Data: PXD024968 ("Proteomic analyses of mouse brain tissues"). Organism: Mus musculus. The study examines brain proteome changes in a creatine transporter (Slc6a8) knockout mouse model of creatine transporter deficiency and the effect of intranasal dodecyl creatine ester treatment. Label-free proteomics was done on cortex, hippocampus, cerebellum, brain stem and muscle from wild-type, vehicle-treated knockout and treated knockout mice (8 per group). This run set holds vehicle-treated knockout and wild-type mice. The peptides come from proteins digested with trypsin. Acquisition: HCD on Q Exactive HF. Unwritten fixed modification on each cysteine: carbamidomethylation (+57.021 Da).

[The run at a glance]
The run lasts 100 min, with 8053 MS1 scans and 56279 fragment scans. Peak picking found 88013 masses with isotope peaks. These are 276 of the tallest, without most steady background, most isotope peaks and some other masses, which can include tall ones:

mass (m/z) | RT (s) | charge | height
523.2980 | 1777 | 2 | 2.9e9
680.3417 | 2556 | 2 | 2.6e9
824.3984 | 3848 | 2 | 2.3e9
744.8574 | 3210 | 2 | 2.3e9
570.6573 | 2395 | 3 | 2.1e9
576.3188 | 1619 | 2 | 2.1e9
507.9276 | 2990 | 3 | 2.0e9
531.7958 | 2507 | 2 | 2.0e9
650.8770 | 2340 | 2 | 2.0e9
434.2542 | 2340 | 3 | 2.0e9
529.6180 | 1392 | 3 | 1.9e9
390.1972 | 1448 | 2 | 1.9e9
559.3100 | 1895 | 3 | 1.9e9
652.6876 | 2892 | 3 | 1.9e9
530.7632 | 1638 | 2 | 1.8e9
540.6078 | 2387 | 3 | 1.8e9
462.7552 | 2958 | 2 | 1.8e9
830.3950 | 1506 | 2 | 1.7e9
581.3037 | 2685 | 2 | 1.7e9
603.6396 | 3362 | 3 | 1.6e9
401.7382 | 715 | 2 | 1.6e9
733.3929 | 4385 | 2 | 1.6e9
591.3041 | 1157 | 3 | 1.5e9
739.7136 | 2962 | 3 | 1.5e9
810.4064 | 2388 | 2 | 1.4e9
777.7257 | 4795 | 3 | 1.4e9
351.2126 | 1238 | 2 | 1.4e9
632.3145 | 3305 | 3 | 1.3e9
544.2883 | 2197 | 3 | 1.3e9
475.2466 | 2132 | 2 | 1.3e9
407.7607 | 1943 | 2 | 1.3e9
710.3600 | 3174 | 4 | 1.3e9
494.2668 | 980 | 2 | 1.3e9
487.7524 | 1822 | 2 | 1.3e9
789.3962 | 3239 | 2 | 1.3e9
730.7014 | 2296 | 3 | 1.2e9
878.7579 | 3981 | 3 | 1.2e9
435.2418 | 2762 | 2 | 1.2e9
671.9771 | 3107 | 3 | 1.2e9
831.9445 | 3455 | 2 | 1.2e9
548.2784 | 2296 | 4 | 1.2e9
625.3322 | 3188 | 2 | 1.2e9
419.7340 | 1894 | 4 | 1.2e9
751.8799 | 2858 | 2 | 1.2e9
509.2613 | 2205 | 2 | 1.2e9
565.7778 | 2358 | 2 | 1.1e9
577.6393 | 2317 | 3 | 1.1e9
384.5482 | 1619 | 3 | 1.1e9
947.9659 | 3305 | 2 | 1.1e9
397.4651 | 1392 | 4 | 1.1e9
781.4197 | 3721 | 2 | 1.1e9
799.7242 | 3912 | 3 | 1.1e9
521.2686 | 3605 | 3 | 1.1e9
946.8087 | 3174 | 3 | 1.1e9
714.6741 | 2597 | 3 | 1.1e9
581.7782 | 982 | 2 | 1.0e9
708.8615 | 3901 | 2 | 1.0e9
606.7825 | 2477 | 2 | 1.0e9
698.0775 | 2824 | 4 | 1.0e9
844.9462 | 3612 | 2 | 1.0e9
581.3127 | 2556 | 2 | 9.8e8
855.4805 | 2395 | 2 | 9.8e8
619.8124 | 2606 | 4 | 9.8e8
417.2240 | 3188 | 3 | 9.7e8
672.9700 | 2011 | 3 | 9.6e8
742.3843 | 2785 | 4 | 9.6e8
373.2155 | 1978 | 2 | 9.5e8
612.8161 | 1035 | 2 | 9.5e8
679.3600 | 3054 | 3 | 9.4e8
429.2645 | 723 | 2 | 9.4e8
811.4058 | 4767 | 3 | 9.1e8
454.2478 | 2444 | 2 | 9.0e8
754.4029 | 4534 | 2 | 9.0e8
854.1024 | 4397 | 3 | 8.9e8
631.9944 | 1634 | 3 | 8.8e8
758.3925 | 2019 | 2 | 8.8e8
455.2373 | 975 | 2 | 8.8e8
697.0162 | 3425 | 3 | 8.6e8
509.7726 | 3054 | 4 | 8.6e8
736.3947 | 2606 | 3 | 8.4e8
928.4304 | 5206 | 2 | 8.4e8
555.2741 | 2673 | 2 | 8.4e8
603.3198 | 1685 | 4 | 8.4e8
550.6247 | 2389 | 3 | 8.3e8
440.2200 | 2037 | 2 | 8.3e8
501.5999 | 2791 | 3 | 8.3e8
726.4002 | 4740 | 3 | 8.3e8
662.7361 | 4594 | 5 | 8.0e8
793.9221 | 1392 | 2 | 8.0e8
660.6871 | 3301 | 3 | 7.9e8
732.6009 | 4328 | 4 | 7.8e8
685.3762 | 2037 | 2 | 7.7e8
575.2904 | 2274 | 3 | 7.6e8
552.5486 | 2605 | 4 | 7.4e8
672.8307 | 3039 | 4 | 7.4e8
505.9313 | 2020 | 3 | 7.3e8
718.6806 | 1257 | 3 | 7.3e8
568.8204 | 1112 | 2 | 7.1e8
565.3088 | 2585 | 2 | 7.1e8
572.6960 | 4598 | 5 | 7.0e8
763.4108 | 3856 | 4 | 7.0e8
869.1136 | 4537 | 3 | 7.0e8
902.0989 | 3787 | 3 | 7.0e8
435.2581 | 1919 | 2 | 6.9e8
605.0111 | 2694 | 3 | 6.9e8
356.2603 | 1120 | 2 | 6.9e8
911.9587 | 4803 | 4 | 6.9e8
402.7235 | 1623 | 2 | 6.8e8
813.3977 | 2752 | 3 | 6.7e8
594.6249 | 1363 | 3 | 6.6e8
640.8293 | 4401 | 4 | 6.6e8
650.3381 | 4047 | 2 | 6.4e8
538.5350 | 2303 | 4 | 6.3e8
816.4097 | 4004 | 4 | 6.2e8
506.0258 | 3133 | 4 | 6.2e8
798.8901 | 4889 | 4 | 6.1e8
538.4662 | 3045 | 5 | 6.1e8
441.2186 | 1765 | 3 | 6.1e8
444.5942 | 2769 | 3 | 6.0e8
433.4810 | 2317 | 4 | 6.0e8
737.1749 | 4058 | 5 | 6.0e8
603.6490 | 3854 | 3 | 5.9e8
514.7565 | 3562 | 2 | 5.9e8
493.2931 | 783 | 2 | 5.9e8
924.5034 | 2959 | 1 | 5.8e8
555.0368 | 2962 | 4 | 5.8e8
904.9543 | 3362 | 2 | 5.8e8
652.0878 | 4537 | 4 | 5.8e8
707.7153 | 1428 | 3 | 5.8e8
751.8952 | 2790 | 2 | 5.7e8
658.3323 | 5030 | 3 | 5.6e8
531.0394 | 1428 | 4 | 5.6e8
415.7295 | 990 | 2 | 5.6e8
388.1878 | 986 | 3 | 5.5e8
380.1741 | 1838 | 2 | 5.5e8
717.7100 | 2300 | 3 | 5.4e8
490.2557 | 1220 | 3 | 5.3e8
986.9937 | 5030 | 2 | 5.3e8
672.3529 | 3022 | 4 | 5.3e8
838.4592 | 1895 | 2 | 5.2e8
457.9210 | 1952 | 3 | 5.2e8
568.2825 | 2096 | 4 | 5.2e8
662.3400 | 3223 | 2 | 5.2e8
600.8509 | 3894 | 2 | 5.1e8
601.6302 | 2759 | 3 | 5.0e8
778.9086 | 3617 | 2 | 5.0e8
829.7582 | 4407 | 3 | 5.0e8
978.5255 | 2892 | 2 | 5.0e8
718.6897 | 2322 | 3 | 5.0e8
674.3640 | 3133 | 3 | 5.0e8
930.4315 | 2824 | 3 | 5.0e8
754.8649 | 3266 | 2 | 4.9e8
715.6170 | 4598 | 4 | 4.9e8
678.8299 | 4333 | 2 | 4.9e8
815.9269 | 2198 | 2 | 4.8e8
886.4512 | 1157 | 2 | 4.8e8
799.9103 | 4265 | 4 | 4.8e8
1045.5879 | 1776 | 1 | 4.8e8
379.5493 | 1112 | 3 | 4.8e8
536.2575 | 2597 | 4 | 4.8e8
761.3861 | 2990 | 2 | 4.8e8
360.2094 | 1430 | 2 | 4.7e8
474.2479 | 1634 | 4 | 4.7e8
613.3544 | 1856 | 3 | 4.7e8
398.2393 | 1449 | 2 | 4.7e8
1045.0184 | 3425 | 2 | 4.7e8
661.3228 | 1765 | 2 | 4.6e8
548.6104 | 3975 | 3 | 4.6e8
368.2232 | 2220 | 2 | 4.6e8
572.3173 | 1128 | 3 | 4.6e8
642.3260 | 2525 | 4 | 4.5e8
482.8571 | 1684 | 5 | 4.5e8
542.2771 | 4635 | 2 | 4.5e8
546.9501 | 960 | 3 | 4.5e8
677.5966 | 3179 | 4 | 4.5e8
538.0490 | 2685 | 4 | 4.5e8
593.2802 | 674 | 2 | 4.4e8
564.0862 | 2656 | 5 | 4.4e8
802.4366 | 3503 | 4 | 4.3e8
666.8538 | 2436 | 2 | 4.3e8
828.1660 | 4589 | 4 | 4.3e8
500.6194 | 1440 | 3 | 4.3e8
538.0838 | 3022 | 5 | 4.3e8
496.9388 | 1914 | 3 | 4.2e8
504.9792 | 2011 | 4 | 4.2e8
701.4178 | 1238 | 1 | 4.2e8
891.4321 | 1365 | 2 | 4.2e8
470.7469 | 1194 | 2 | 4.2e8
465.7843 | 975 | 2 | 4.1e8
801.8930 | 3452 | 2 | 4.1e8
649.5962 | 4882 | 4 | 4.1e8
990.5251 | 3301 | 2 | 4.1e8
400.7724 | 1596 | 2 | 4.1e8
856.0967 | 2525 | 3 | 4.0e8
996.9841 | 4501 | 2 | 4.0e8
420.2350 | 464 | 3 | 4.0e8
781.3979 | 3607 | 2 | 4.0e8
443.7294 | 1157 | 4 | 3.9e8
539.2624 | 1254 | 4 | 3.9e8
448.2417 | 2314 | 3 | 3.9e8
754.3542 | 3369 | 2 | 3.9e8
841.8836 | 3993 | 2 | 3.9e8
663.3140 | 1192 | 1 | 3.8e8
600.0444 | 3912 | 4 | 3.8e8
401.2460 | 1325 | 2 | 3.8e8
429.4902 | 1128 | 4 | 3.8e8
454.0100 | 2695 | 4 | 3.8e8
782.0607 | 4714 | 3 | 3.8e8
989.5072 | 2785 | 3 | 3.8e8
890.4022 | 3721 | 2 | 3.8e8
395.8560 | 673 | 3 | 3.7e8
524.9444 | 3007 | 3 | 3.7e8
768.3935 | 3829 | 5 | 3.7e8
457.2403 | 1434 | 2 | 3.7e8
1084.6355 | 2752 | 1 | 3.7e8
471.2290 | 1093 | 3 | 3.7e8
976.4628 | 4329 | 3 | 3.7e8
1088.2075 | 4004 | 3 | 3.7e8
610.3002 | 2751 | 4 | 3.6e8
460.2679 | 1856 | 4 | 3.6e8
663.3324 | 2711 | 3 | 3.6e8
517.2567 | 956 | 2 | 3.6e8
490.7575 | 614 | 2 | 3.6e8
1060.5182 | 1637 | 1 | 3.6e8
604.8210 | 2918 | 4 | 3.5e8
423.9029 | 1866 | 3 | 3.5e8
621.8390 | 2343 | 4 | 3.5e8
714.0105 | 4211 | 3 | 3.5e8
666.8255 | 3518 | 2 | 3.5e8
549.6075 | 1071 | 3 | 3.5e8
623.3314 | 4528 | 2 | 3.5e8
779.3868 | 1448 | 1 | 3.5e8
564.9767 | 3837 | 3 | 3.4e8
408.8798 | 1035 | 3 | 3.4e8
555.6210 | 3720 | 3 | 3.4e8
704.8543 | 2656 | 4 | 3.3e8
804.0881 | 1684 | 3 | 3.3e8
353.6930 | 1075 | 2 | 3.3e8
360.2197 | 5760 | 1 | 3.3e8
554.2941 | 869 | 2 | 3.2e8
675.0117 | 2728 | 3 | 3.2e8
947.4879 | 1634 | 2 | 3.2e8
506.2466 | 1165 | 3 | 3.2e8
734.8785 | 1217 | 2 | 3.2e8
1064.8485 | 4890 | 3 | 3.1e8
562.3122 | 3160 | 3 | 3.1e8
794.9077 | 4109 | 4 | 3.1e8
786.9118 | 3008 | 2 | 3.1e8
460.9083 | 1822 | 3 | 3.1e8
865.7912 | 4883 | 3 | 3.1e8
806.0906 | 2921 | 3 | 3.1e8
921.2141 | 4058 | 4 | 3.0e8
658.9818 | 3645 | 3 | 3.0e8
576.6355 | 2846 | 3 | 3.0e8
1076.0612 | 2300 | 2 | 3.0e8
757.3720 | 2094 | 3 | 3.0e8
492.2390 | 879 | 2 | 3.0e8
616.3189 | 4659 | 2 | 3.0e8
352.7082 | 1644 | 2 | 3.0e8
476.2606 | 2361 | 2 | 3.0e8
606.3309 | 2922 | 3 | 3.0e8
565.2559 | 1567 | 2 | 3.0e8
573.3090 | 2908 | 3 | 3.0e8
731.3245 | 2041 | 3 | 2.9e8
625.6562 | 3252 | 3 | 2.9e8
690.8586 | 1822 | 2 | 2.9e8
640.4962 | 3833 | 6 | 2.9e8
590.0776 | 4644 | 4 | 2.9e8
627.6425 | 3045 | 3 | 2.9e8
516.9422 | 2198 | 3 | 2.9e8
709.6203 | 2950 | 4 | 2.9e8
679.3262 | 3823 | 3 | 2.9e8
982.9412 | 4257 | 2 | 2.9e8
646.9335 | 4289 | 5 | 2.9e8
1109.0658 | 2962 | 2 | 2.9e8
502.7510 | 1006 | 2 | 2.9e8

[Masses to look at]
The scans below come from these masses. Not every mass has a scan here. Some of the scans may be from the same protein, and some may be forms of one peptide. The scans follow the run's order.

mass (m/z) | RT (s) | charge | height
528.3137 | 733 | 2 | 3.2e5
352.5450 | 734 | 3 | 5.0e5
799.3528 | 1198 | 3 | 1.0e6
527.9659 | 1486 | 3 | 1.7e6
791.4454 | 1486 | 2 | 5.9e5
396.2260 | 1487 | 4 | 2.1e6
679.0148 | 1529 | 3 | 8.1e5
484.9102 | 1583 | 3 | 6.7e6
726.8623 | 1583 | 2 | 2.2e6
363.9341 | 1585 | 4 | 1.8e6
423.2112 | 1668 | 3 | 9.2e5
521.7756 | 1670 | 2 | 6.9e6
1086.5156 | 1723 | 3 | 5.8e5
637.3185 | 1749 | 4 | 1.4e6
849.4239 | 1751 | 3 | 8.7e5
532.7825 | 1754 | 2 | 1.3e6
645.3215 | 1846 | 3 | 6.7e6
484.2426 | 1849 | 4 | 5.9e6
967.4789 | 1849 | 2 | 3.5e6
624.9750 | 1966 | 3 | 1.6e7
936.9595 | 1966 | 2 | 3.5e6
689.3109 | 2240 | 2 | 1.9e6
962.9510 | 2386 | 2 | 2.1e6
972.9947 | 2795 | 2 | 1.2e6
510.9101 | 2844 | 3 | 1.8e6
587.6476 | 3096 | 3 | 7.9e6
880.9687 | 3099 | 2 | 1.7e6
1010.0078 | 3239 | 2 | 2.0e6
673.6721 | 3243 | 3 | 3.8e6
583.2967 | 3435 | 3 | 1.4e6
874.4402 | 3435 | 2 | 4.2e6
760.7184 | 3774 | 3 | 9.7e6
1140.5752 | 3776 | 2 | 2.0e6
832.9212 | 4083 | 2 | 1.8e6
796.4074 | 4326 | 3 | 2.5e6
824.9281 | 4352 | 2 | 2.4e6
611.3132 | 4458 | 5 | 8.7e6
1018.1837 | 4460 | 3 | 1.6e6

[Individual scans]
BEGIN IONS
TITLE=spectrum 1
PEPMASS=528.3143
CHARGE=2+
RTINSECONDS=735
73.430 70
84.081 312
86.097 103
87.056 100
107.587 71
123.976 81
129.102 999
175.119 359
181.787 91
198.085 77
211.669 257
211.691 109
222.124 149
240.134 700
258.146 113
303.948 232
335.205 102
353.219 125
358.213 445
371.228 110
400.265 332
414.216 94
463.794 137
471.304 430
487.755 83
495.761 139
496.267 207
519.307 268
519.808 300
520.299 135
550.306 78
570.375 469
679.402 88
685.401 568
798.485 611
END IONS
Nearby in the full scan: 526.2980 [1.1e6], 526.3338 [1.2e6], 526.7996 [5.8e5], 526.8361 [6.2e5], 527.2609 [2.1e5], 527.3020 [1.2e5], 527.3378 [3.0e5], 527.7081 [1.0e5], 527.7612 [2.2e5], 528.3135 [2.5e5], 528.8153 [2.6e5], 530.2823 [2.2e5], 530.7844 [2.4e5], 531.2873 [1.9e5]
Peptide matches:
1. EKLDVAPKR 99%
What each peak is: imm(K-NH3) (84.081), imm(L/I) (86.097), y1 (175.119), b2-H2O (240.134), b2 (258.146), b3-H2O (353.219), b3 (371.228), y3 (400.265), y8++ (463.794), y4 (471.304), p-H2O++ (519.307), p-NH3++ (519.808), y5 (570.375), y6 (685.401), y7 (798.485)

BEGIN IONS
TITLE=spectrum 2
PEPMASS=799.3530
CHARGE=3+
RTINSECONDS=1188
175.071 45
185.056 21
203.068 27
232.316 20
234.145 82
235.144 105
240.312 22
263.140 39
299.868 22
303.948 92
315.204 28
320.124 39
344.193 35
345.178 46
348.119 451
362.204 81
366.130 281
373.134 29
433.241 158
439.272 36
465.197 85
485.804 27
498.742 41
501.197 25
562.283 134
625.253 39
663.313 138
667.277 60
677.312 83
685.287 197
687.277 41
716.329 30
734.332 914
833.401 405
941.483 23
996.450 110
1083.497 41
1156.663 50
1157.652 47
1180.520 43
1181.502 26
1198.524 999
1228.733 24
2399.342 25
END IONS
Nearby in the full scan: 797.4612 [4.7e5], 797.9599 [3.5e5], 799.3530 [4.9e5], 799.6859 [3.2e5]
Peptide matches: unidentified

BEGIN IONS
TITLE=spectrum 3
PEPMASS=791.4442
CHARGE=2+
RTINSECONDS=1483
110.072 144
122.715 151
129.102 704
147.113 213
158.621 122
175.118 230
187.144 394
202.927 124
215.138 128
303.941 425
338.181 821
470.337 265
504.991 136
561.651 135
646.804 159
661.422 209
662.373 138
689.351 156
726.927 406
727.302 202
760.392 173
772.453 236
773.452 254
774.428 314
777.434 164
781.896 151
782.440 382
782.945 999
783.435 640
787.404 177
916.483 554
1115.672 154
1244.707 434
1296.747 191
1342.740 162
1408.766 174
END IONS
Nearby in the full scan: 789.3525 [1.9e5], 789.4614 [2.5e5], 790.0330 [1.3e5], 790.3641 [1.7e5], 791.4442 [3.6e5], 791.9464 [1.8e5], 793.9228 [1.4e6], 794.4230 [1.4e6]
Peptide matches:
1. ERLHLQPIKEYR 95%
What each peak is: imm(H) (110.072), y1 (175.118), y2 (338.181), y11++ (726.927), b6 (777.434), p-H2O++ (782.440), y7-NH3 (916.483), b9 (1115.672), b10 (1244.707), y10 (1296.747)

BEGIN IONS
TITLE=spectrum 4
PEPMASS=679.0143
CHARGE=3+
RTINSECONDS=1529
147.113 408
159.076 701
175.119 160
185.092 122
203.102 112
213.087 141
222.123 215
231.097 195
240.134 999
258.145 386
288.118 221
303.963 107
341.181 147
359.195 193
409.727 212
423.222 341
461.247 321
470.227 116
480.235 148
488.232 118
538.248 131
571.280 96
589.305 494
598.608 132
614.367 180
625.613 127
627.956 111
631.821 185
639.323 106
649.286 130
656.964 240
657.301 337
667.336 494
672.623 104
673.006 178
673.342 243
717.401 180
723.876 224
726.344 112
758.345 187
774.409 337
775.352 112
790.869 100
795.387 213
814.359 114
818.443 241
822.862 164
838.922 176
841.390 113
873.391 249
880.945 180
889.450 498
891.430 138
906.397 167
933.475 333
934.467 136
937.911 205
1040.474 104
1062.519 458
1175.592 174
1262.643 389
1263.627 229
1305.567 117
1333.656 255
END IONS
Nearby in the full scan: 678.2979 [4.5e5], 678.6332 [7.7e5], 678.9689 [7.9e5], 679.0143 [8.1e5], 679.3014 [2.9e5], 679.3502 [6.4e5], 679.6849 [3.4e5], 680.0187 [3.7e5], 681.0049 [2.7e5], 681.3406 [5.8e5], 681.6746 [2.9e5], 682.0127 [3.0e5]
Peptide matches:
1. EKTETLASLEDTKQTNAR 99%
What each peak is: y1 (175.119), internal TE-CO (203.102), internal TE-H2O (213.087), y4-H2O++ (222.123), internal TE (231.097), b2-H2O (240.134), b2 (258.145), b3-H2O (341.181), b3 (359.195), y7++ (409.727), y4 (461.247), b4-H2O (470.227), b4 (488.232), b5-H2O (571.280), y5 (589.305), y11++ (631.821), y12++ (667.336), p-H2O+++ (673.006), p-NH3+++ (673.342), y6 (717.401), b13++ (723.876), y14++ (774.409), y7 (818.443), y15++ (838.922), y16-NH3++ (880.945), y16++ (889.450), y8 (933.475), y9 (1062.519), y10 (1175.592), y11 (1262.643), y12 (1333.656)
Another precursor seems to contribute: SAETEKEM(+15.99)ANMKEDFEK (3+, m/z 678.30): y1 (147.113), b2 (159.076), b3 (288.118), y3 (423.222), y4 (538.248), b7 (775.352), y6 (795.387), y8 (1040.474)

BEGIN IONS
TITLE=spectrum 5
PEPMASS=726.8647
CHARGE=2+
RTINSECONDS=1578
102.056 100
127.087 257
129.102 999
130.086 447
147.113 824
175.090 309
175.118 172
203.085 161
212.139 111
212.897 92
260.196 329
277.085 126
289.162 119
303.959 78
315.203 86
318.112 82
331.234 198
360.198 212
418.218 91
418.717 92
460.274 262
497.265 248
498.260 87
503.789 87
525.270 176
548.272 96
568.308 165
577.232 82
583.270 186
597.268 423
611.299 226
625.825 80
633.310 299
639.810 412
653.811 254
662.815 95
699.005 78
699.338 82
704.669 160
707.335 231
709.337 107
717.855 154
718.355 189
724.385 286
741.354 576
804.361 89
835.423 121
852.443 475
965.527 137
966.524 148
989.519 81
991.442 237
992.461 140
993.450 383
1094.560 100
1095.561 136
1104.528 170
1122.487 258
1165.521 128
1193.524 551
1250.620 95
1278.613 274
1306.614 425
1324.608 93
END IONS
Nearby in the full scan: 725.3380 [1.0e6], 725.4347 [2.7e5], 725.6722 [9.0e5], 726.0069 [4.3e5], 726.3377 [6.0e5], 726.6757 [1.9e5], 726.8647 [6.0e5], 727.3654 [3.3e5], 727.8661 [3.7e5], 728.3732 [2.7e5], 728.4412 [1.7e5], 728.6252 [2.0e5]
Peptide matches:
1. AMDEKRFDEAIK 99%
What each peak is: imm(E) (102.056), y1-H2O (129.102), y1-NH3 (130.086), y1 (147.113), a2 (175.090), b2 (203.085), y2 (260.196), b3 (318.112), y3 (331.234), y4 (460.274), y8++ (503.789), y9++ (568.308), b10++ (597.268), y10++ (625.825), b11++ (653.811), p-H2O++ (717.855), p-NH3++ (718.355), b8 (993.450), b9 (1122.487), b10 (1193.524), a11 (1278.613), b11 (1306.614)
Another precursor seems to contribute: KM(+15.99)EGDLNEM(+15.99)EIQLNHANR (3+, m/z 725.34): y1 (175.118), y2 (289.162), y3 (360.198), b5 (577.232), y5 (611.299), y6 (724.385), y7 (852.443), y8 (965.527)

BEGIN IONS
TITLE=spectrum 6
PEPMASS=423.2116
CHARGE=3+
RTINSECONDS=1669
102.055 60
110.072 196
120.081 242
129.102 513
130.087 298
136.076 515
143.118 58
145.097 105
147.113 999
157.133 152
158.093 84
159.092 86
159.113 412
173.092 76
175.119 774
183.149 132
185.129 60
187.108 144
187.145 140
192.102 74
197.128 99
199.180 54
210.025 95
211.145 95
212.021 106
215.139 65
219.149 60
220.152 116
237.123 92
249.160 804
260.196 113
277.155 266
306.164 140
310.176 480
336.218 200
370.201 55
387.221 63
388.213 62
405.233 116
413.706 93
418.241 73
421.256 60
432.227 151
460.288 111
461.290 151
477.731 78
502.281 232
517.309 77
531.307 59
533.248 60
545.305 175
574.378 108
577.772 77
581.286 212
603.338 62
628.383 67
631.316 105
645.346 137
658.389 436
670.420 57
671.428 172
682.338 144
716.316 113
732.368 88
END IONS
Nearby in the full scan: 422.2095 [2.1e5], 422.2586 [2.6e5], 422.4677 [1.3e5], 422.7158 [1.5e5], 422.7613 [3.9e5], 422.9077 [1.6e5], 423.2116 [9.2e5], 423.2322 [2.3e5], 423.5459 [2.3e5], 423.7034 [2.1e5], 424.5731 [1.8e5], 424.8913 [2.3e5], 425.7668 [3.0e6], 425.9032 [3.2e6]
Peptide matches:
1. LAEN(+0.98)GHNVWAR 75%
What each peak is: imm(E) (102.055), imm(H) (110.072), a2 (157.133), y1-NH3 (158.093), imm(W) (159.092), y1 (175.119), b2 (185.129), y8++ (477.731), y4 (531.307), y9-H2O++ (533.248), y10++ (577.772), y5 (645.346)

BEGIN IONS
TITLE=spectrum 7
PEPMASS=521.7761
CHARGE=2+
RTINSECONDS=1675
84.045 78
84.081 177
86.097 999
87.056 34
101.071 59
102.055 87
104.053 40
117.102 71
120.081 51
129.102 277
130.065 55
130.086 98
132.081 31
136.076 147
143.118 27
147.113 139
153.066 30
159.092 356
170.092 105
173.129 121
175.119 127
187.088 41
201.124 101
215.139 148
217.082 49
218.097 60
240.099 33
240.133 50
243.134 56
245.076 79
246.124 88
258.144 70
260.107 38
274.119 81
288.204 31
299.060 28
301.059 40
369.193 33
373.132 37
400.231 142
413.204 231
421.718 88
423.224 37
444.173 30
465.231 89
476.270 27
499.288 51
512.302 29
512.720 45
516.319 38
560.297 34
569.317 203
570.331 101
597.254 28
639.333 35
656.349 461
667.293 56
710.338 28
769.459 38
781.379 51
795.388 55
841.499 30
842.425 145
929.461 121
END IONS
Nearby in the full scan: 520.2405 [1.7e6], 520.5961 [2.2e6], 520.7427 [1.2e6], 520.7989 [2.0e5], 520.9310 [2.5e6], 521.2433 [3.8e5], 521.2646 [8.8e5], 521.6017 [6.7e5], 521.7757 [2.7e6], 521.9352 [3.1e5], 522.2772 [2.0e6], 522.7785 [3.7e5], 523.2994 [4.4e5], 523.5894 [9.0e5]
Peptide matches:
1. ISWSGSHLR 99%
What each peak is: imm(L/I) (86.097), imm(W) (159.092), a2 (173.129), y1 (175.119), b2 (201.124), internal SW-CO (246.124), internal SW (274.119), y2 (288.204), b3-H2O (369.193), y7-NH3++ (413.204), y7++ (421.718), y8++ (465.231), y5 (569.317), y6 (656.349), y7 (842.425), y8 (929.461)

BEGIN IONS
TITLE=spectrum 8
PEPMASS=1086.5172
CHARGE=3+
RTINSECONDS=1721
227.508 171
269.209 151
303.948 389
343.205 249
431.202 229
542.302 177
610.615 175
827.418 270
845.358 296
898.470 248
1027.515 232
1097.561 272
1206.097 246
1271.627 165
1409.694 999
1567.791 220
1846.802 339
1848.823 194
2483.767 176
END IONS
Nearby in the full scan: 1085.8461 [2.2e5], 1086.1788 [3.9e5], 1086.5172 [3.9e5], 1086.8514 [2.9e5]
Peptide matches:
1. SAGGWGEAEGGKDGTAKEGTPGGTAQAGVEAQPAR selected as M+2 60%
What each peak is: y3 (343.205), y5 (542.302), b9 (845.358), y9 (898.470), y22++ (1027.515), y11 (1097.561), y26++ (1206.097), y15 (1409.694), y17 (1567.791), b20 (1846.802)

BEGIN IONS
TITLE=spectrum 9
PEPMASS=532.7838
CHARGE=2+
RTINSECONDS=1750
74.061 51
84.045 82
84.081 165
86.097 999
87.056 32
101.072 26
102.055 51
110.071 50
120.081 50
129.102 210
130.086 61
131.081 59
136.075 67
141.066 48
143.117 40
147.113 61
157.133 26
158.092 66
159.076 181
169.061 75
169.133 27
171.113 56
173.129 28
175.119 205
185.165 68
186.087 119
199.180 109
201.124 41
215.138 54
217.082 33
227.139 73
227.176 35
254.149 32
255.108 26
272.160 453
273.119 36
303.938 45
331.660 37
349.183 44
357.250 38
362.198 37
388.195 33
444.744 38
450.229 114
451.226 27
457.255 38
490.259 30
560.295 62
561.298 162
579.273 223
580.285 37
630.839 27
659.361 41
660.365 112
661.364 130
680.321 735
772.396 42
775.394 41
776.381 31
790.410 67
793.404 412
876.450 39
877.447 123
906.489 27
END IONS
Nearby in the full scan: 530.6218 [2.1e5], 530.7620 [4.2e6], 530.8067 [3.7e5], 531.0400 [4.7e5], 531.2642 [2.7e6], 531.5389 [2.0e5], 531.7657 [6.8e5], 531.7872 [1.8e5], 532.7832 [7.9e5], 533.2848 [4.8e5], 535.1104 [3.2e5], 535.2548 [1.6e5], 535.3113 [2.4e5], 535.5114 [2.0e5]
Peptide matches:
1. TGLLTETSSR 99%
What each peak is: a1 (74.061), imm(E-H2O) (84.045), imm(L/I) (86.097), imm(E) (102.055), a2 (131.081), b2-H2O (141.066), internal GL-CO (143.117), y1-NH3 (158.092), b2 (159.076), internal GL (171.113), y1 (175.119), internal LL-CO (199.180), internal LT (215.138), internal LL (227.176), b3-H2O (254.149), b3 (272.160), y6-H2O++ (331.660), y3 (349.183), y8-H2O++ (444.744), y4 (450.229), y5 (579.273), y6 (680.321), y7-H2O (775.394), y7-NH3 (776.381), y7 (793.404), y8 (906.489)

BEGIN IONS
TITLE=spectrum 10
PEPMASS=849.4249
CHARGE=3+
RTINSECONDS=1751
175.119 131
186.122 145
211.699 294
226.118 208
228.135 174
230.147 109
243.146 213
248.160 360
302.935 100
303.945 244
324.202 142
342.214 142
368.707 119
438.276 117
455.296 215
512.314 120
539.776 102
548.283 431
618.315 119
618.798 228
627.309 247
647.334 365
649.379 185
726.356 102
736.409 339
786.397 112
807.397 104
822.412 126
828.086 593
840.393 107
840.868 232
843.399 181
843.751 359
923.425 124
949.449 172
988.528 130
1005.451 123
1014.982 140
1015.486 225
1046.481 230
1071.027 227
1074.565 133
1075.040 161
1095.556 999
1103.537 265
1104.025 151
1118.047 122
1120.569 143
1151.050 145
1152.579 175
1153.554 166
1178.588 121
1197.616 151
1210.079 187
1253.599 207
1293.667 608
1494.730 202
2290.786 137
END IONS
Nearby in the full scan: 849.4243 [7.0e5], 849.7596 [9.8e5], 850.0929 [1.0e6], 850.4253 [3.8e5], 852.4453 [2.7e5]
Peptide matches:
1. KNVLGHM(+15.99)QQGGSPTPFDRNFATK 90%
What each peak is: b2-NH3 (226.118), y2-H2O (230.147), b2 (243.146), y2 (248.160), b3-H2O (324.202), b3 (342.214), y6++ (368.707), b4-NH3 (438.276), b4 (455.296), b5 (512.314), y9-NH3++ (539.776), y9++ (548.283), b12-NH3++ (618.798), b12++ (627.309), y11++ (647.334), b6 (649.379), b14++ (726.356), y6 (736.409), p-CH4SO+++ (828.086), p-NH3+++ (843.751), y17++ (949.449), b9-CH4SO (988.528), y19++ (1046.481), y9 (1095.556), y21-CH4SO++ (1120.569), y21++ (1152.579), y10-H2O (1178.588), b12 (1253.599), y11 (1293.667), y14 (1494.730)

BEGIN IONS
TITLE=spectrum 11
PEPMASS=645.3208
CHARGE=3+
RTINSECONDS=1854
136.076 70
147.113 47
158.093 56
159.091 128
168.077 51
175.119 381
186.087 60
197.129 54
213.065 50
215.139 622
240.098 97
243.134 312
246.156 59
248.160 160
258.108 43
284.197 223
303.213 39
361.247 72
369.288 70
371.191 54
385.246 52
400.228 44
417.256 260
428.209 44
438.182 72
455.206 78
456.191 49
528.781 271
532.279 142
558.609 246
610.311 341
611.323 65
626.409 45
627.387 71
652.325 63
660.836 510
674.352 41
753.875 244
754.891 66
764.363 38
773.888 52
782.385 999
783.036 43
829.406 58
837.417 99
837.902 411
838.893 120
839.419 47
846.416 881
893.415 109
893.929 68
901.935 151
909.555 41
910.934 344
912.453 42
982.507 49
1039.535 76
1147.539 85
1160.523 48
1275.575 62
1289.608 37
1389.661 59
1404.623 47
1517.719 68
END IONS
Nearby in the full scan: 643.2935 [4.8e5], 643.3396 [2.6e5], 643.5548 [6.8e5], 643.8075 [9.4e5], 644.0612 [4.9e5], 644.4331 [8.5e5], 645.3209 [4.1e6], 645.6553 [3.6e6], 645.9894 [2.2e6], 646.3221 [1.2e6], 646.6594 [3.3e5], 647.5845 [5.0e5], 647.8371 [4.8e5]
Peptide matches:
1. IEQGWTYGPVRDDNKR 99%
What each peak is: imm(Y) (136.076), y1-NH3 (158.093), imm(W) (159.091), y1 (175.119), internal QG (186.087), internal PV (197.129), a2 (215.139), internal EQ-H2O (240.098), b2 (243.134), internal EQ (258.108), y2 (303.213), b3 (371.191), y3-NH3 (400.228), y3 (417.256), b4 (428.209), y9++ (528.781), y4 (532.279), y10++ (610.311), y11-NH3++ (652.325), y11++ (660.836), y12++ (753.875), y13++ (782.385), y14-H2O++ (837.417), y14-NH3++ (837.902), y14++ (846.416), y15-H2O++ (901.935), y15++ (910.934), y8-NH3 (982.507), y9-NH3 (1039.535)

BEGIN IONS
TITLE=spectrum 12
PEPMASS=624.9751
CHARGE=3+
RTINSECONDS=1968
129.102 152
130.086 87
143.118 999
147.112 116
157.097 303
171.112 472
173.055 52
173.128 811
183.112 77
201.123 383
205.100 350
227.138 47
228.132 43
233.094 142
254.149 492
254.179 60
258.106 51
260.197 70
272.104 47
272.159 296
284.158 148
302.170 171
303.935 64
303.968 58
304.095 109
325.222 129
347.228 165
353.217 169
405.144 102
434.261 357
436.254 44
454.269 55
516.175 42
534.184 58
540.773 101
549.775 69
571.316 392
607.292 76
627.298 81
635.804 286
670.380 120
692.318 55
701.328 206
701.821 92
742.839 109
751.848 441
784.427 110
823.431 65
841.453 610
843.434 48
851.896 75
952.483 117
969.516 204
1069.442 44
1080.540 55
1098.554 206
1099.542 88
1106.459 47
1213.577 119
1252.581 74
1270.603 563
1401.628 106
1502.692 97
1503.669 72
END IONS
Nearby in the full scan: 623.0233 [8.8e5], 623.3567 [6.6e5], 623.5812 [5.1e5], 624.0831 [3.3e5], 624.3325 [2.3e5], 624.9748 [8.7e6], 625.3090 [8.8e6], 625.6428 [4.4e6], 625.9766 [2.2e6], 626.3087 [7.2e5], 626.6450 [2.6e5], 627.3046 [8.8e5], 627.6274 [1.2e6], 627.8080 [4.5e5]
Peptide matches:
1. AVTVTMGDEQGNVHSSLK 99%
What each peak is: y1-H2O (129.102), y1-NH3 (130.086), a2 (143.118), y1 (147.112), b2 (171.112), internal GD (173.055), internal VT-CO (173.128), internal VT-H2O (183.112), internal VT (201.123), internal TM-CO (205.100), internal TM (233.094), b3-H2O (254.149), internal EQ (258.106), y2 (260.197), b3 (272.159), internal TVT-H2O (284.158), internal TVT (302.170), internal MGD (304.095), y3 (347.228), b4-H2O (353.217), internal TMGD (405.144), y4 (434.261), b5-H2O (454.269), y10-H2O++ (540.773), y10++ (549.775), y5 (571.316), y11++ (607.292), y12-NH3++ (627.298), y12++ (635.804), y6 (670.380), y13-H2O++ (692.318), y13++ (701.328), y14-H2O++ (742.839), y14++ (751.848), y7 (784.427), y8-H2O (823.431), y8 (841.453), y16++ (851.896), y9-NH3 (952.483), y9 (969.516), y10-H2O (1080.540), y10 (1098.554), y11 (1213.577), y12-H2O (1252.581), y12 (1270.603), y13 (1401.628), y14 (1502.692)

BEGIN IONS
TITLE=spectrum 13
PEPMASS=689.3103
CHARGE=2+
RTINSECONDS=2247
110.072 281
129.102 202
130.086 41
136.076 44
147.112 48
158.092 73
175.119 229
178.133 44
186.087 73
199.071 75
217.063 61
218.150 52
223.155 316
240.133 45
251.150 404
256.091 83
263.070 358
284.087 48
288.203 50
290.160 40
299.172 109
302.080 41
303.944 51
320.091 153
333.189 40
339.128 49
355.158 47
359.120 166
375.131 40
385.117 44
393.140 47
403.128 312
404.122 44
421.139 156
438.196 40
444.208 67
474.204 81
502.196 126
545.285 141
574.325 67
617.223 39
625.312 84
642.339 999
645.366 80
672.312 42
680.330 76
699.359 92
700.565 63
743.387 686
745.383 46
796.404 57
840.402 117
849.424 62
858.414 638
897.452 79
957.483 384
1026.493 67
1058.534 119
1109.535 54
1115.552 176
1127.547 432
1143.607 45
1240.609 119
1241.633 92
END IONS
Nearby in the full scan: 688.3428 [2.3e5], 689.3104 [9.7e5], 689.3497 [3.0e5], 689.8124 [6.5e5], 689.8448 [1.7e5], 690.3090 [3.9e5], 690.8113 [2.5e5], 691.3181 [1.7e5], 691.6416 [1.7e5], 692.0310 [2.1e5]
Peptide matches:
1. M(+15.99)DGTVDTPPCLR 99%
What each peak is: y1-NH3 (158.092), y1 (175.119), b2-CH4SO (199.071), b3-CH4SO (256.091), b2 (263.070), y2 (288.203), b3-H2O (302.080), b3 (320.091), b4-H2O (403.128), b4 (421.139), b5-H2O (502.196), y4 (545.285), b6-H2O (617.223), y5-NH3 (625.312), y5 (642.339), y6 (743.387), y7-H2O (840.402), y7 (858.414), y8 (957.483), y9 (1058.534), y10 (1115.552)

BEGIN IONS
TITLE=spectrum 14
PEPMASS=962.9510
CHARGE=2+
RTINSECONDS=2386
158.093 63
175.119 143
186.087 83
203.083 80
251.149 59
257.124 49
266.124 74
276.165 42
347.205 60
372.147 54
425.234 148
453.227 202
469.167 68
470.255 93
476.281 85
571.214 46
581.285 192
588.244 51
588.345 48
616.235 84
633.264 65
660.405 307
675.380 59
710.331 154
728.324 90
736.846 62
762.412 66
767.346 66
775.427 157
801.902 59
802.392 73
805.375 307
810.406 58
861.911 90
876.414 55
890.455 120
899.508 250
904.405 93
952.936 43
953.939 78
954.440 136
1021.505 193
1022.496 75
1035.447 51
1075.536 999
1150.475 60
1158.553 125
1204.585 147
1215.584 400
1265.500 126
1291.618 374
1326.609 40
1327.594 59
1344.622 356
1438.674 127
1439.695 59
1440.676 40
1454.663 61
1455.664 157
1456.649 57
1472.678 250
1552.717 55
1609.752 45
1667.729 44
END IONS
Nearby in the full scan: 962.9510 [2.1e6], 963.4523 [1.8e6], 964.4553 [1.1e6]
Peptide matches:
1. AMLHQEGHMDDALSLTR 99%
What each peak is: y1-NH3 (158.093), y1 (175.119), b2 (203.083), internal LH (251.149), internal HQ (266.124), y2 (276.165), a4 (425.234), b4 (453.227), y4 (476.281), b5 (581.285), b11++ (633.264), y6 (660.405), b6 (710.331), y13-NH3++ (728.324), y13++ (736.846), b7 (767.346), y7 (775.427), y14++ (805.375), y15++ (861.911), a8 (876.414), y8 (890.455), b8 (904.405), p-H2O++ (953.939), p-NH3++ (954.440), y9 (1021.505), b9 (1035.447), b10 (1150.475), y10 (1158.553), y11 (1215.584), b11 (1265.500), y12-H2O (1326.609), y12-NH3 (1327.594), y12 (1344.622), y13-H2O (1454.663), y13-NH3 (1455.664), y13 (1472.678), y14 (1609.752)
Another precursor seems to contribute: NAADNFSEPSESSGAITAR (2+, m/z 962.44): b2 (186.087), b3 (257.124), y3 (347.205), y6 (588.345), y7 (675.380), y8 (762.412), y11 (1075.536), y12 (1204.585), y13 (1291.618), y14 (1438.674), y15 (1552.717)

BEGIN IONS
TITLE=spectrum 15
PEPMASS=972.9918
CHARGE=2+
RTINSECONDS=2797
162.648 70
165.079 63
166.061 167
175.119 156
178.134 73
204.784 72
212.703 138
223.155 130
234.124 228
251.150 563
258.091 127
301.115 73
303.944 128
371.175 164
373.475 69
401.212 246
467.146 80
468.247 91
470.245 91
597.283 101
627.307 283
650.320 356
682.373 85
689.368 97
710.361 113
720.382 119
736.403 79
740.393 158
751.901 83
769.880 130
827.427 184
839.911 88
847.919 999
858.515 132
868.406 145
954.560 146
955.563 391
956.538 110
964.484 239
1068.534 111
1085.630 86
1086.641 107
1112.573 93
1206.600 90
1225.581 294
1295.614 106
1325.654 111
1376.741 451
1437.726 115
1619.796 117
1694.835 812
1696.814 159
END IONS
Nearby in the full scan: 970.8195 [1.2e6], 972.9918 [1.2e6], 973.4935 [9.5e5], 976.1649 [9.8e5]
Peptide matches:
1. LHPCLVNFHSLPEPER 99%
What each peak is: y1 (175.119), a2 (223.155), b2 (251.150), internal PC (258.091), internal PCL (371.175), y3 (401.212), internal PCLV (470.245), y5 (627.307), y12-H2O++ (710.361), b6 (720.382), y6 (740.393), y7 (827.427), y14++ (847.919), y8 (964.484), y10 (1225.581), y12 (1437.726), y14 (1694.835)

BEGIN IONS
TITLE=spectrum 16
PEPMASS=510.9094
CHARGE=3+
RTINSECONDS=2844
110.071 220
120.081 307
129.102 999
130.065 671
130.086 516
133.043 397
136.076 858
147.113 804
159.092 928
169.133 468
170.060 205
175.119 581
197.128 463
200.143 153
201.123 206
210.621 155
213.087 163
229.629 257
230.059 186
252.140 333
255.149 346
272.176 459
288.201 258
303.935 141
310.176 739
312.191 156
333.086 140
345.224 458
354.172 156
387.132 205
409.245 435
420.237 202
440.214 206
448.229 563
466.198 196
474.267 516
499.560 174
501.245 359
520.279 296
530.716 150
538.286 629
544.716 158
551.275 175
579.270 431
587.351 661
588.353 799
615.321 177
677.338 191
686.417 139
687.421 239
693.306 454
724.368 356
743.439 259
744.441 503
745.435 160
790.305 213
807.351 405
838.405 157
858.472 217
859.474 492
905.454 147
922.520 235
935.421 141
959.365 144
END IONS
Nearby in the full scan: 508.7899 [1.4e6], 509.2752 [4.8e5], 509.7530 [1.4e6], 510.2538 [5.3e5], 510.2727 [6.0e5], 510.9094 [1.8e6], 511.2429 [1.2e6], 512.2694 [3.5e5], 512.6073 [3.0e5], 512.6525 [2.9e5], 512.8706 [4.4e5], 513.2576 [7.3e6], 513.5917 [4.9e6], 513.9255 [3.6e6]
Peptide matches:
1. GRSFMNNWEVYK 99%
What each peak is: imm(F) (120.081), y1-H2O (129.102), y1-NH3 (130.086), imm(Y) (136.076), y1 (147.113), imm(W) (159.092), y2 (310.176), y5-NH3++ (354.172), y3 (409.245), a4 (420.237), b4 (448.229), y4-H2O (520.279), y4 (538.286), a5 (551.275), b5 (579.270), b6 (693.306), y5 (724.368), b7 (807.351), y6 (838.405), y7-NH3 (935.421)

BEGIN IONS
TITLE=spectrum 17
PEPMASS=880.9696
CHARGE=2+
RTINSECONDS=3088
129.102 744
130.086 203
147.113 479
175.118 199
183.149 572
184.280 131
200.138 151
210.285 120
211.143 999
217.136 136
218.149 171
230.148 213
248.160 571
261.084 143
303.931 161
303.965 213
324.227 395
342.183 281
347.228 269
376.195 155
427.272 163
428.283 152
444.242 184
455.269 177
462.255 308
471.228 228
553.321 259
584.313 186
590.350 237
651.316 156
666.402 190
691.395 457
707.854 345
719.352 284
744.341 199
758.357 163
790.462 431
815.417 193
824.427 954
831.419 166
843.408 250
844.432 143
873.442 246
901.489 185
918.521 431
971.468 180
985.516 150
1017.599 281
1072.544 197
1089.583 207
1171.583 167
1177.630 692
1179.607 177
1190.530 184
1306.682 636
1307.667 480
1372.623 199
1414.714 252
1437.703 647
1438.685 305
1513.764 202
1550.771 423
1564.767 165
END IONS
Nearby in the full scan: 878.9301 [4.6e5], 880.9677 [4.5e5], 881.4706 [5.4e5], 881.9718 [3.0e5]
Peptide matches:
1. LPLMECVQVTKDVTK 99%
What each peak is: y1-H2O (129.102), y1-NH3 (130.086), y1 (147.113), a2 (183.149), b2 (211.143), y2-H2O (230.148), y2 (248.160), b3 (324.227), internal PLM (342.183), y3 (347.228), a4 (427.272), y4-H2O (444.242), b4 (455.269), y4 (462.255), internal PLME (471.228), b5 (584.313), y5 (590.350), y6 (691.395), b12++ (707.854), y12++ (719.352), b6 (744.341), y7 (790.462), y14-H2O++ (815.417), y14++ (824.427), b7 (843.408), y8-NH3 (901.489), y8 (918.521), b8 (971.468), y9 (1017.599), b10 (1171.583), y10 (1177.630), y11 (1306.682), b12 (1414.714), y12 (1437.703), b13 (1513.764), y13 (1550.771)

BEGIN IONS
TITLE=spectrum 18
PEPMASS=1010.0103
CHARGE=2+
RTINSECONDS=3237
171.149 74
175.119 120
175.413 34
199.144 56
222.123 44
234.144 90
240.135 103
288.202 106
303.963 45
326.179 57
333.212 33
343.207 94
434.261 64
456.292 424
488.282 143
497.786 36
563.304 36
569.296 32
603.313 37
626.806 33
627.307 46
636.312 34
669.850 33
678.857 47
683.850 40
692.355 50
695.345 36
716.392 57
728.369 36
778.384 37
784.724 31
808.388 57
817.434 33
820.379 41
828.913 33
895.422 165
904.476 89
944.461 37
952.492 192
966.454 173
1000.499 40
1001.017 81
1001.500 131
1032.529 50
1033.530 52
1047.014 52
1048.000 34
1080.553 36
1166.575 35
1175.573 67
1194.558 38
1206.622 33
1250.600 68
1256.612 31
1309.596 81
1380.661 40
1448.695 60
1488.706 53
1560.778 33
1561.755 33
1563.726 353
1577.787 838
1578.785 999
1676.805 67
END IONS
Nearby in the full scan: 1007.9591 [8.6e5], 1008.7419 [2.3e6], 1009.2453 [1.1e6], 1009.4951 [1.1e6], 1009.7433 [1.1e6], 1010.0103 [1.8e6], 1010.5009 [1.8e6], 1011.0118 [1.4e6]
Peptide matches:
1. DRVAQGWSYSAVQDIPAR 90%
What each peak is: y1 (175.119), y3-NH3 (326.179), y3 (343.207), y4 (456.292), y17++ (952.492), p-H2O++ (1001.017), p-NH3++ (1001.500), y11 (1206.622), b13 (1448.695), b14 (1563.726), y14 (1577.787), y14 isotope (1578.785), b15 (1676.805)

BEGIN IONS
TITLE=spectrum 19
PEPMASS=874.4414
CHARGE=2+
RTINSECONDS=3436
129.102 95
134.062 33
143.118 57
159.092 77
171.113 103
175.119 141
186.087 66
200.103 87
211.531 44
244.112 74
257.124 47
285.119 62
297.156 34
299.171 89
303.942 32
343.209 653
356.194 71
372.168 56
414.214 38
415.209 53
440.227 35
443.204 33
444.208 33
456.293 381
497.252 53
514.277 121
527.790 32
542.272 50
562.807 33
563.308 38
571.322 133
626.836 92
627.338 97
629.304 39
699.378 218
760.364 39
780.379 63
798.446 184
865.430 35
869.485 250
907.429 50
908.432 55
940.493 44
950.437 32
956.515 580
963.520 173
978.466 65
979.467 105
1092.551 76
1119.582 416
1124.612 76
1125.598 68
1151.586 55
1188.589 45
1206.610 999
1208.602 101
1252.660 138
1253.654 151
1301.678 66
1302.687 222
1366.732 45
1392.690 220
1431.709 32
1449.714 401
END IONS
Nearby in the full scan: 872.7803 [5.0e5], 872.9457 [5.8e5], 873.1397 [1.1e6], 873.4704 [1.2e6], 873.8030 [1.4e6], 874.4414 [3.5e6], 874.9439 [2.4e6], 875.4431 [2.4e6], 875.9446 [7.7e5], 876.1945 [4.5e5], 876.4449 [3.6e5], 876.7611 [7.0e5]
Compared with scan 18, the neutral mass is about 271.14 Da lighter. Shared peaks include that scan's y1, y3, y4 and y11.
Peptide matches:
1. VAQGWSYSAVQDIPAR 99%
What each peak is: a2 (143.118), imm(W) (159.092), b2 (171.113), y1 (175.119), internal QG (186.087), internal AQ (200.103), internal AQG (257.124), b3 (299.171), y3 (343.209), b4 (356.194), internal QGW (372.168), internal AQGW (443.204), y4 (456.293), a5 (514.277), b5 (542.272), y5 (571.322), b6 (629.304), y6 (699.378), y14-H2O++ (780.379), y7 (798.446), p-H2O++ (865.430), y8 (869.485), b9 (950.437), y9 (956.515), y10 (1119.582), y11 (1206.610), y12 (1392.690), y13-H2O (1431.709), y13 (1449.714)

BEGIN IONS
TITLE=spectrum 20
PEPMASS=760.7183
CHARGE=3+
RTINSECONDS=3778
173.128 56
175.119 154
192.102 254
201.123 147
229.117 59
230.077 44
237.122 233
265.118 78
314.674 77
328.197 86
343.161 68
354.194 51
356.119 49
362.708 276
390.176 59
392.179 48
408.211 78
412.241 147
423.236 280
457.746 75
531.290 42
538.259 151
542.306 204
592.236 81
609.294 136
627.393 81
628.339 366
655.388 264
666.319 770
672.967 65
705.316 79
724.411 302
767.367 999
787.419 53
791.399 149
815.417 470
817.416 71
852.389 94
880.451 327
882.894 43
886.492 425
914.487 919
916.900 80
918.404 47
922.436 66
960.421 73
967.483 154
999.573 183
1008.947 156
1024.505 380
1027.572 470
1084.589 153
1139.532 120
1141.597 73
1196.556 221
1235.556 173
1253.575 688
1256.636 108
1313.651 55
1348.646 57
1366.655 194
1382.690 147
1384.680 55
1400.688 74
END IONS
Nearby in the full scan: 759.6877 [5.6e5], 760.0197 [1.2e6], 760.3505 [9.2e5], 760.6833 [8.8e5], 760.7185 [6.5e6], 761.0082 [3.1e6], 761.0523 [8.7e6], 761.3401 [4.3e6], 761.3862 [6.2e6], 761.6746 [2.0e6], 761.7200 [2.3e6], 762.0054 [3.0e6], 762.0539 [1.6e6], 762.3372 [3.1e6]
Peptide matches:
1. RGITNLCVIGGDGSLTGADTFR 99%
What each peak is: internal SL-CO (173.128), y1 (175.119), internal SL (201.123), internal GGD (230.077), b6++ (328.197), internal IGGD (343.161), b7++ (408.211), y3 (423.236), b8++ (457.746), y4 (538.259), b5 (542.306), y5 (609.294), a6 (627.393), b6 (655.388), y6 (666.319), y7 (767.367), a7 (787.419), b7 (815.417), y8 (880.451), a8 (886.492), b8 (914.487), y9 (967.483), a9 (999.573), y10 (1024.505), b9 (1027.572), b10 (1084.589), y11 (1139.532), y12 (1196.556), y13-H2O (1235.556), y13 (1253.575), b12 (1256.636), b13 (1313.651), y14-H2O (1348.646), y14 (1366.655), b14-H2O (1382.690), b14 (1400.688)

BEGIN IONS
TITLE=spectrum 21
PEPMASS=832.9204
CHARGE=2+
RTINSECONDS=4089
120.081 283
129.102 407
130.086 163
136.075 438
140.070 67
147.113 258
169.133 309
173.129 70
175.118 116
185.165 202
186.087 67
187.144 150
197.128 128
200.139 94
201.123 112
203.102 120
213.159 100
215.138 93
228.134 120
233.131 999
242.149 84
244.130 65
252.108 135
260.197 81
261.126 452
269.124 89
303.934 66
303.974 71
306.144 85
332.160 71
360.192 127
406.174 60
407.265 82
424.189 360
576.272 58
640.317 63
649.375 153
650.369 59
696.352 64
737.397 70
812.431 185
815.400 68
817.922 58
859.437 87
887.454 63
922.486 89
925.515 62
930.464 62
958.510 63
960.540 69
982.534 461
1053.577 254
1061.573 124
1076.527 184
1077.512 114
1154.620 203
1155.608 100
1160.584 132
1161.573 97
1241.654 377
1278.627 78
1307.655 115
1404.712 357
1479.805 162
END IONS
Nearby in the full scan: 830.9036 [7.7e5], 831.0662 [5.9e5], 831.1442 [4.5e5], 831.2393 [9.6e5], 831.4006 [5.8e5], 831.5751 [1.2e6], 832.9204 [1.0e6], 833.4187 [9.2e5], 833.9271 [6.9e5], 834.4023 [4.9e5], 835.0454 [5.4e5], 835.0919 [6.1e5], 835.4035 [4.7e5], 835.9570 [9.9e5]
Peptide matches:
1. M(+15.99)IYSTAGLYNQFIK 99%
What each peak is: imm(F) (120.081), y1-H2O (129.102), y1-NH3 (130.086), imm(Y) (136.075), y1 (147.113), b2-CH4SO (197.128), a2 (233.131), internal AGL (242.149), y2 (260.197), b2 (261.126), b3-CH4SO (360.192), internal YNQ (406.174), y3 (407.265), b3 (424.189), y6 (812.431), y7 (925.515), y8 (982.534), y9 (1053.577), y10 (1154.620), y11 (1241.654), y12 (1404.712)

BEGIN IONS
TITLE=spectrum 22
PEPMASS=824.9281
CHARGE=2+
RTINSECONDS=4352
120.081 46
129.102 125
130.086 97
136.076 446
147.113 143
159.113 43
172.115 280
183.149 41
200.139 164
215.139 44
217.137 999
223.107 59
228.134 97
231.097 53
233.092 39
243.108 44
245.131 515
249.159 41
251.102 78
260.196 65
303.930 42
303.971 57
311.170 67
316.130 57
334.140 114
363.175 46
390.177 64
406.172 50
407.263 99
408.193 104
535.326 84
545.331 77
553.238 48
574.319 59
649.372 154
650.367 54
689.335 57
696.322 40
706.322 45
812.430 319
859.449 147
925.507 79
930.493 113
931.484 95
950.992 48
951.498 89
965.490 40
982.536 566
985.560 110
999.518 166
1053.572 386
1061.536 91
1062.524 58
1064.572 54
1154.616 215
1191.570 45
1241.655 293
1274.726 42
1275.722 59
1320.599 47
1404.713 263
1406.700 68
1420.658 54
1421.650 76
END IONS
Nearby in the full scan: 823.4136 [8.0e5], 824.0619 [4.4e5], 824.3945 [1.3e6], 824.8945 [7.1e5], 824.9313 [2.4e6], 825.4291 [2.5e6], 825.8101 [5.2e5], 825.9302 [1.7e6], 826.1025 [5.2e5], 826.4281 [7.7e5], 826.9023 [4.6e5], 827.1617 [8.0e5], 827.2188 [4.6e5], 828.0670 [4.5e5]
Relative to scan 21, this peptide measures about 15.98 Da lighter. Shared peaks include scan 21's y3, y6, y7, y8, y9, y10, y11 and y12. Moved by the same mass: that scan's b3 to 408.193.
Peptide matches:
1. MIYSTAGLYNQFIK 90%
What each peak is: imm(F) (120.081), y1-H2O (129.102), y1-NH3 (130.086), imm(Y) (136.076), y1 (147.113), a2 (217.137), internal YS-CO (223.107), internal YS-H2O (233.092), internal NQ (243.108), b2 (245.131), internal YS (251.102), y2 (260.196), b3-H2O (390.177), internal YNQ (406.172), y3 (407.263), b3 (408.193), y4 (535.326), internal YNQF (553.238), y5 (649.372), b7-H2O (706.322), y6 (812.430), y7 (925.507), y8 (982.536), y9 (1053.572), y10 (1154.616), y11 (1241.655), y12 (1404.713)
Another precursor seems to contribute: NLTEEMAGLDENIAK (2+, m/z 824.39): b2 (228.134), y5 (574.319), y8 (859.449), y9 (930.493), y13 (1420.658)

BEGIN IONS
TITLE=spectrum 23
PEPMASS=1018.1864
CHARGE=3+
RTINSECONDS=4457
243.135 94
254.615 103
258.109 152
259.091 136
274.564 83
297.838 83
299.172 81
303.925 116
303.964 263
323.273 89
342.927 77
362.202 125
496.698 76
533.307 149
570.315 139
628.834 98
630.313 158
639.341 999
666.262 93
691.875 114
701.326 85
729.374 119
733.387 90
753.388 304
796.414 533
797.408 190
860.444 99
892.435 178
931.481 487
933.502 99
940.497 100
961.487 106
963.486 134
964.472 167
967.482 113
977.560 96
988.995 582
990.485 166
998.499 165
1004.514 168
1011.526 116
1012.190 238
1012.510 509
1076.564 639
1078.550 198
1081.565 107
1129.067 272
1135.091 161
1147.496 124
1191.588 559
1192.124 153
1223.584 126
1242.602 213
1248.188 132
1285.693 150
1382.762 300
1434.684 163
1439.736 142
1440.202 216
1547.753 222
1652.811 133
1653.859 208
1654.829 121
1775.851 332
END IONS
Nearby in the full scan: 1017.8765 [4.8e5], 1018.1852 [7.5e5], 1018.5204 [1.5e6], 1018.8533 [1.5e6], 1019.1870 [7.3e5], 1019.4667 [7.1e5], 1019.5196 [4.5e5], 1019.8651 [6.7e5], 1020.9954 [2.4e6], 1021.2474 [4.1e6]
Peptide matches:
1. VGWARPELRPDVELGADDLAYVFNGHR 99%
What each peak is: internal EL (243.135), b9++ (533.307), b5 (570.315), y5 (630.313), b11++ (639.341), y6 (729.374), b13++ (753.388), b7 (796.414), y7 (892.435), b17++ (931.481), y8 (963.486), b18++ (988.995), p-H2O+++ (1012.190), p-NH3+++ (1012.510), y9 (1076.564), y20++ (1129.067), y10 (1191.588), y13 (1434.684), b26++ (1439.736), y25-NH3++ (1440.202), y14 (1547.753), y16 (1775.851)

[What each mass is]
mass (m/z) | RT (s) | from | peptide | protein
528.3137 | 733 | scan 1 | EKLDVAPKR | Ryr1
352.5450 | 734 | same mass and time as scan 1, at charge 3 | EKLDVAPKR | Ryr1
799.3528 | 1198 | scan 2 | unknown | -
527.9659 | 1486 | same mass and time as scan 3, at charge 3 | ERLHLQPIKEYR | Ryr1
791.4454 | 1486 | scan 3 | ERLHLQPIKEYR | Ryr1
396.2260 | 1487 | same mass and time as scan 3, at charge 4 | ERLHLQPIKEYR | Ryr1
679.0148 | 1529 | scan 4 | EKTETLASLEDTKQTNAR | Clip1
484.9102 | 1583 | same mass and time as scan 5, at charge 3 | AMDEKRFDEAIK | Pfkm
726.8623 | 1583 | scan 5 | AMDEKRFDEAIK | Pfkm
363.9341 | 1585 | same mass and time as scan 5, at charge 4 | AMDEKRFDEAIK | Pfkm
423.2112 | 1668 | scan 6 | LAEN(+0.98)GHNVWAR (uncertain) | Ryr1, if the peptide is right
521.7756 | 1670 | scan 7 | ISWSGSHLR | Ryr1
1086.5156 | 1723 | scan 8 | SAGGWGEAEGGKDGTAKEGTPGGTAQAGVEAQPAR selected as M+2 (uncertain) | Ryr1, if the peptide is right
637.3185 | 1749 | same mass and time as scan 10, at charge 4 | KNVLGHM(+15.99)QQGGSPTPFDRNFATK | Pfkm
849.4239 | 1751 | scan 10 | KNVLGHM(+15.99)QQGGSPTPFDRNFATK | Pfkm
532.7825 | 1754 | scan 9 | TGLLTETSSR | Clip1
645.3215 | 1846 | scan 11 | IEQGWTYGPVRDDNKR | Ryr1
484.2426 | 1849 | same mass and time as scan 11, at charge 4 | IEQGWTYGPVRDDNKR | Ryr1
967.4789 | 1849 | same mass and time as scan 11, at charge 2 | IEQGWTYGPVRDDNKR | Ryr1
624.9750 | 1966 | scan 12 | AVTVTMGDEQGNVHSSLK | Ryr1
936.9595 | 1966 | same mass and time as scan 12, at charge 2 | AVTVTMGDEQGNVHSSLK | Ryr1
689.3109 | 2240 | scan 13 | M(+15.99)DGTVDTPPCLR | Ryr1
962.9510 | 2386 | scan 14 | AMLHQEGHMDDALSLTR | Ryr1
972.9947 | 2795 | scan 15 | LHPCLVNFHSLPEPER | Ryr1
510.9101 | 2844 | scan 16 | GRSFMNNWEVYK | Pfkm
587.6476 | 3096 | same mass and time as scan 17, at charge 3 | LPLMECVQVTKDVTK | Pfkm
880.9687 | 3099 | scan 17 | LPLMECVQVTKDVTK | Pfkm
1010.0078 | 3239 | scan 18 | DRVAQGWSYSAVQDIPAR | Ryr1
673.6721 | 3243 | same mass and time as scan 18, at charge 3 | DRVAQGWSYSAVQDIPAR | Ryr1
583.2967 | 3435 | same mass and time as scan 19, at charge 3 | VAQGWSYSAVQDIPAR | Ryr1
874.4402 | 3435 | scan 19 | VAQGWSYSAVQDIPAR | Ryr1
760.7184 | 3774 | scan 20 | RGITNLCVIGGDGSLTGADTFR | Pfkm
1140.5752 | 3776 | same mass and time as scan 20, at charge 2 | RGITNLCVIGGDGSLTGADTFR | Pfkm
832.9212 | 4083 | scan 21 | M(+15.99)IYSTAGLYNQFIK | Ryr1
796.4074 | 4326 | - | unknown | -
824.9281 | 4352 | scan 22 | MIYSTAGLYNQFIK | Ryr1
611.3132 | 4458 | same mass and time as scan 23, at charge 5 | VGWARPELRPDVELGADDLAYVFNGHR | Ryr1
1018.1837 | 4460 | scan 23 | VGWARPELRPDVELGADDLAYVFNGHR | Ryr1

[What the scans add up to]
- Scans 1, 3, 7, 11, 12, 13, 14, 15, 18, 19, 21, 22 and 23: 12 peptides of Ryanodine receptor 1 (Ryr1, E9PZQ0). These scans cover residues 268-276, 322-330, 377-393, 404-417, 820-831, 888-919, 1000-1017, 1103-1129, 1261-1272 and 1472-1489 of its 5035 residues. Scans 6 and 8 may belong here too.
- Scans 4 and 9: 2 peptides of CAP-Gly domain-containing linker protein 1 (Clip1, Q922J3). These scans cover residues 332-341 and 1054-1071 of its 1391 residues.
- Scans 5, 10, 16, 17 and 20: 5 peptides of ATP-dependent 6-phosphofructokinase, muscle type (Pfkm, P47857). These scans cover residues 108-129, 346-372, 375-386 and 656-678 of its 780 residues.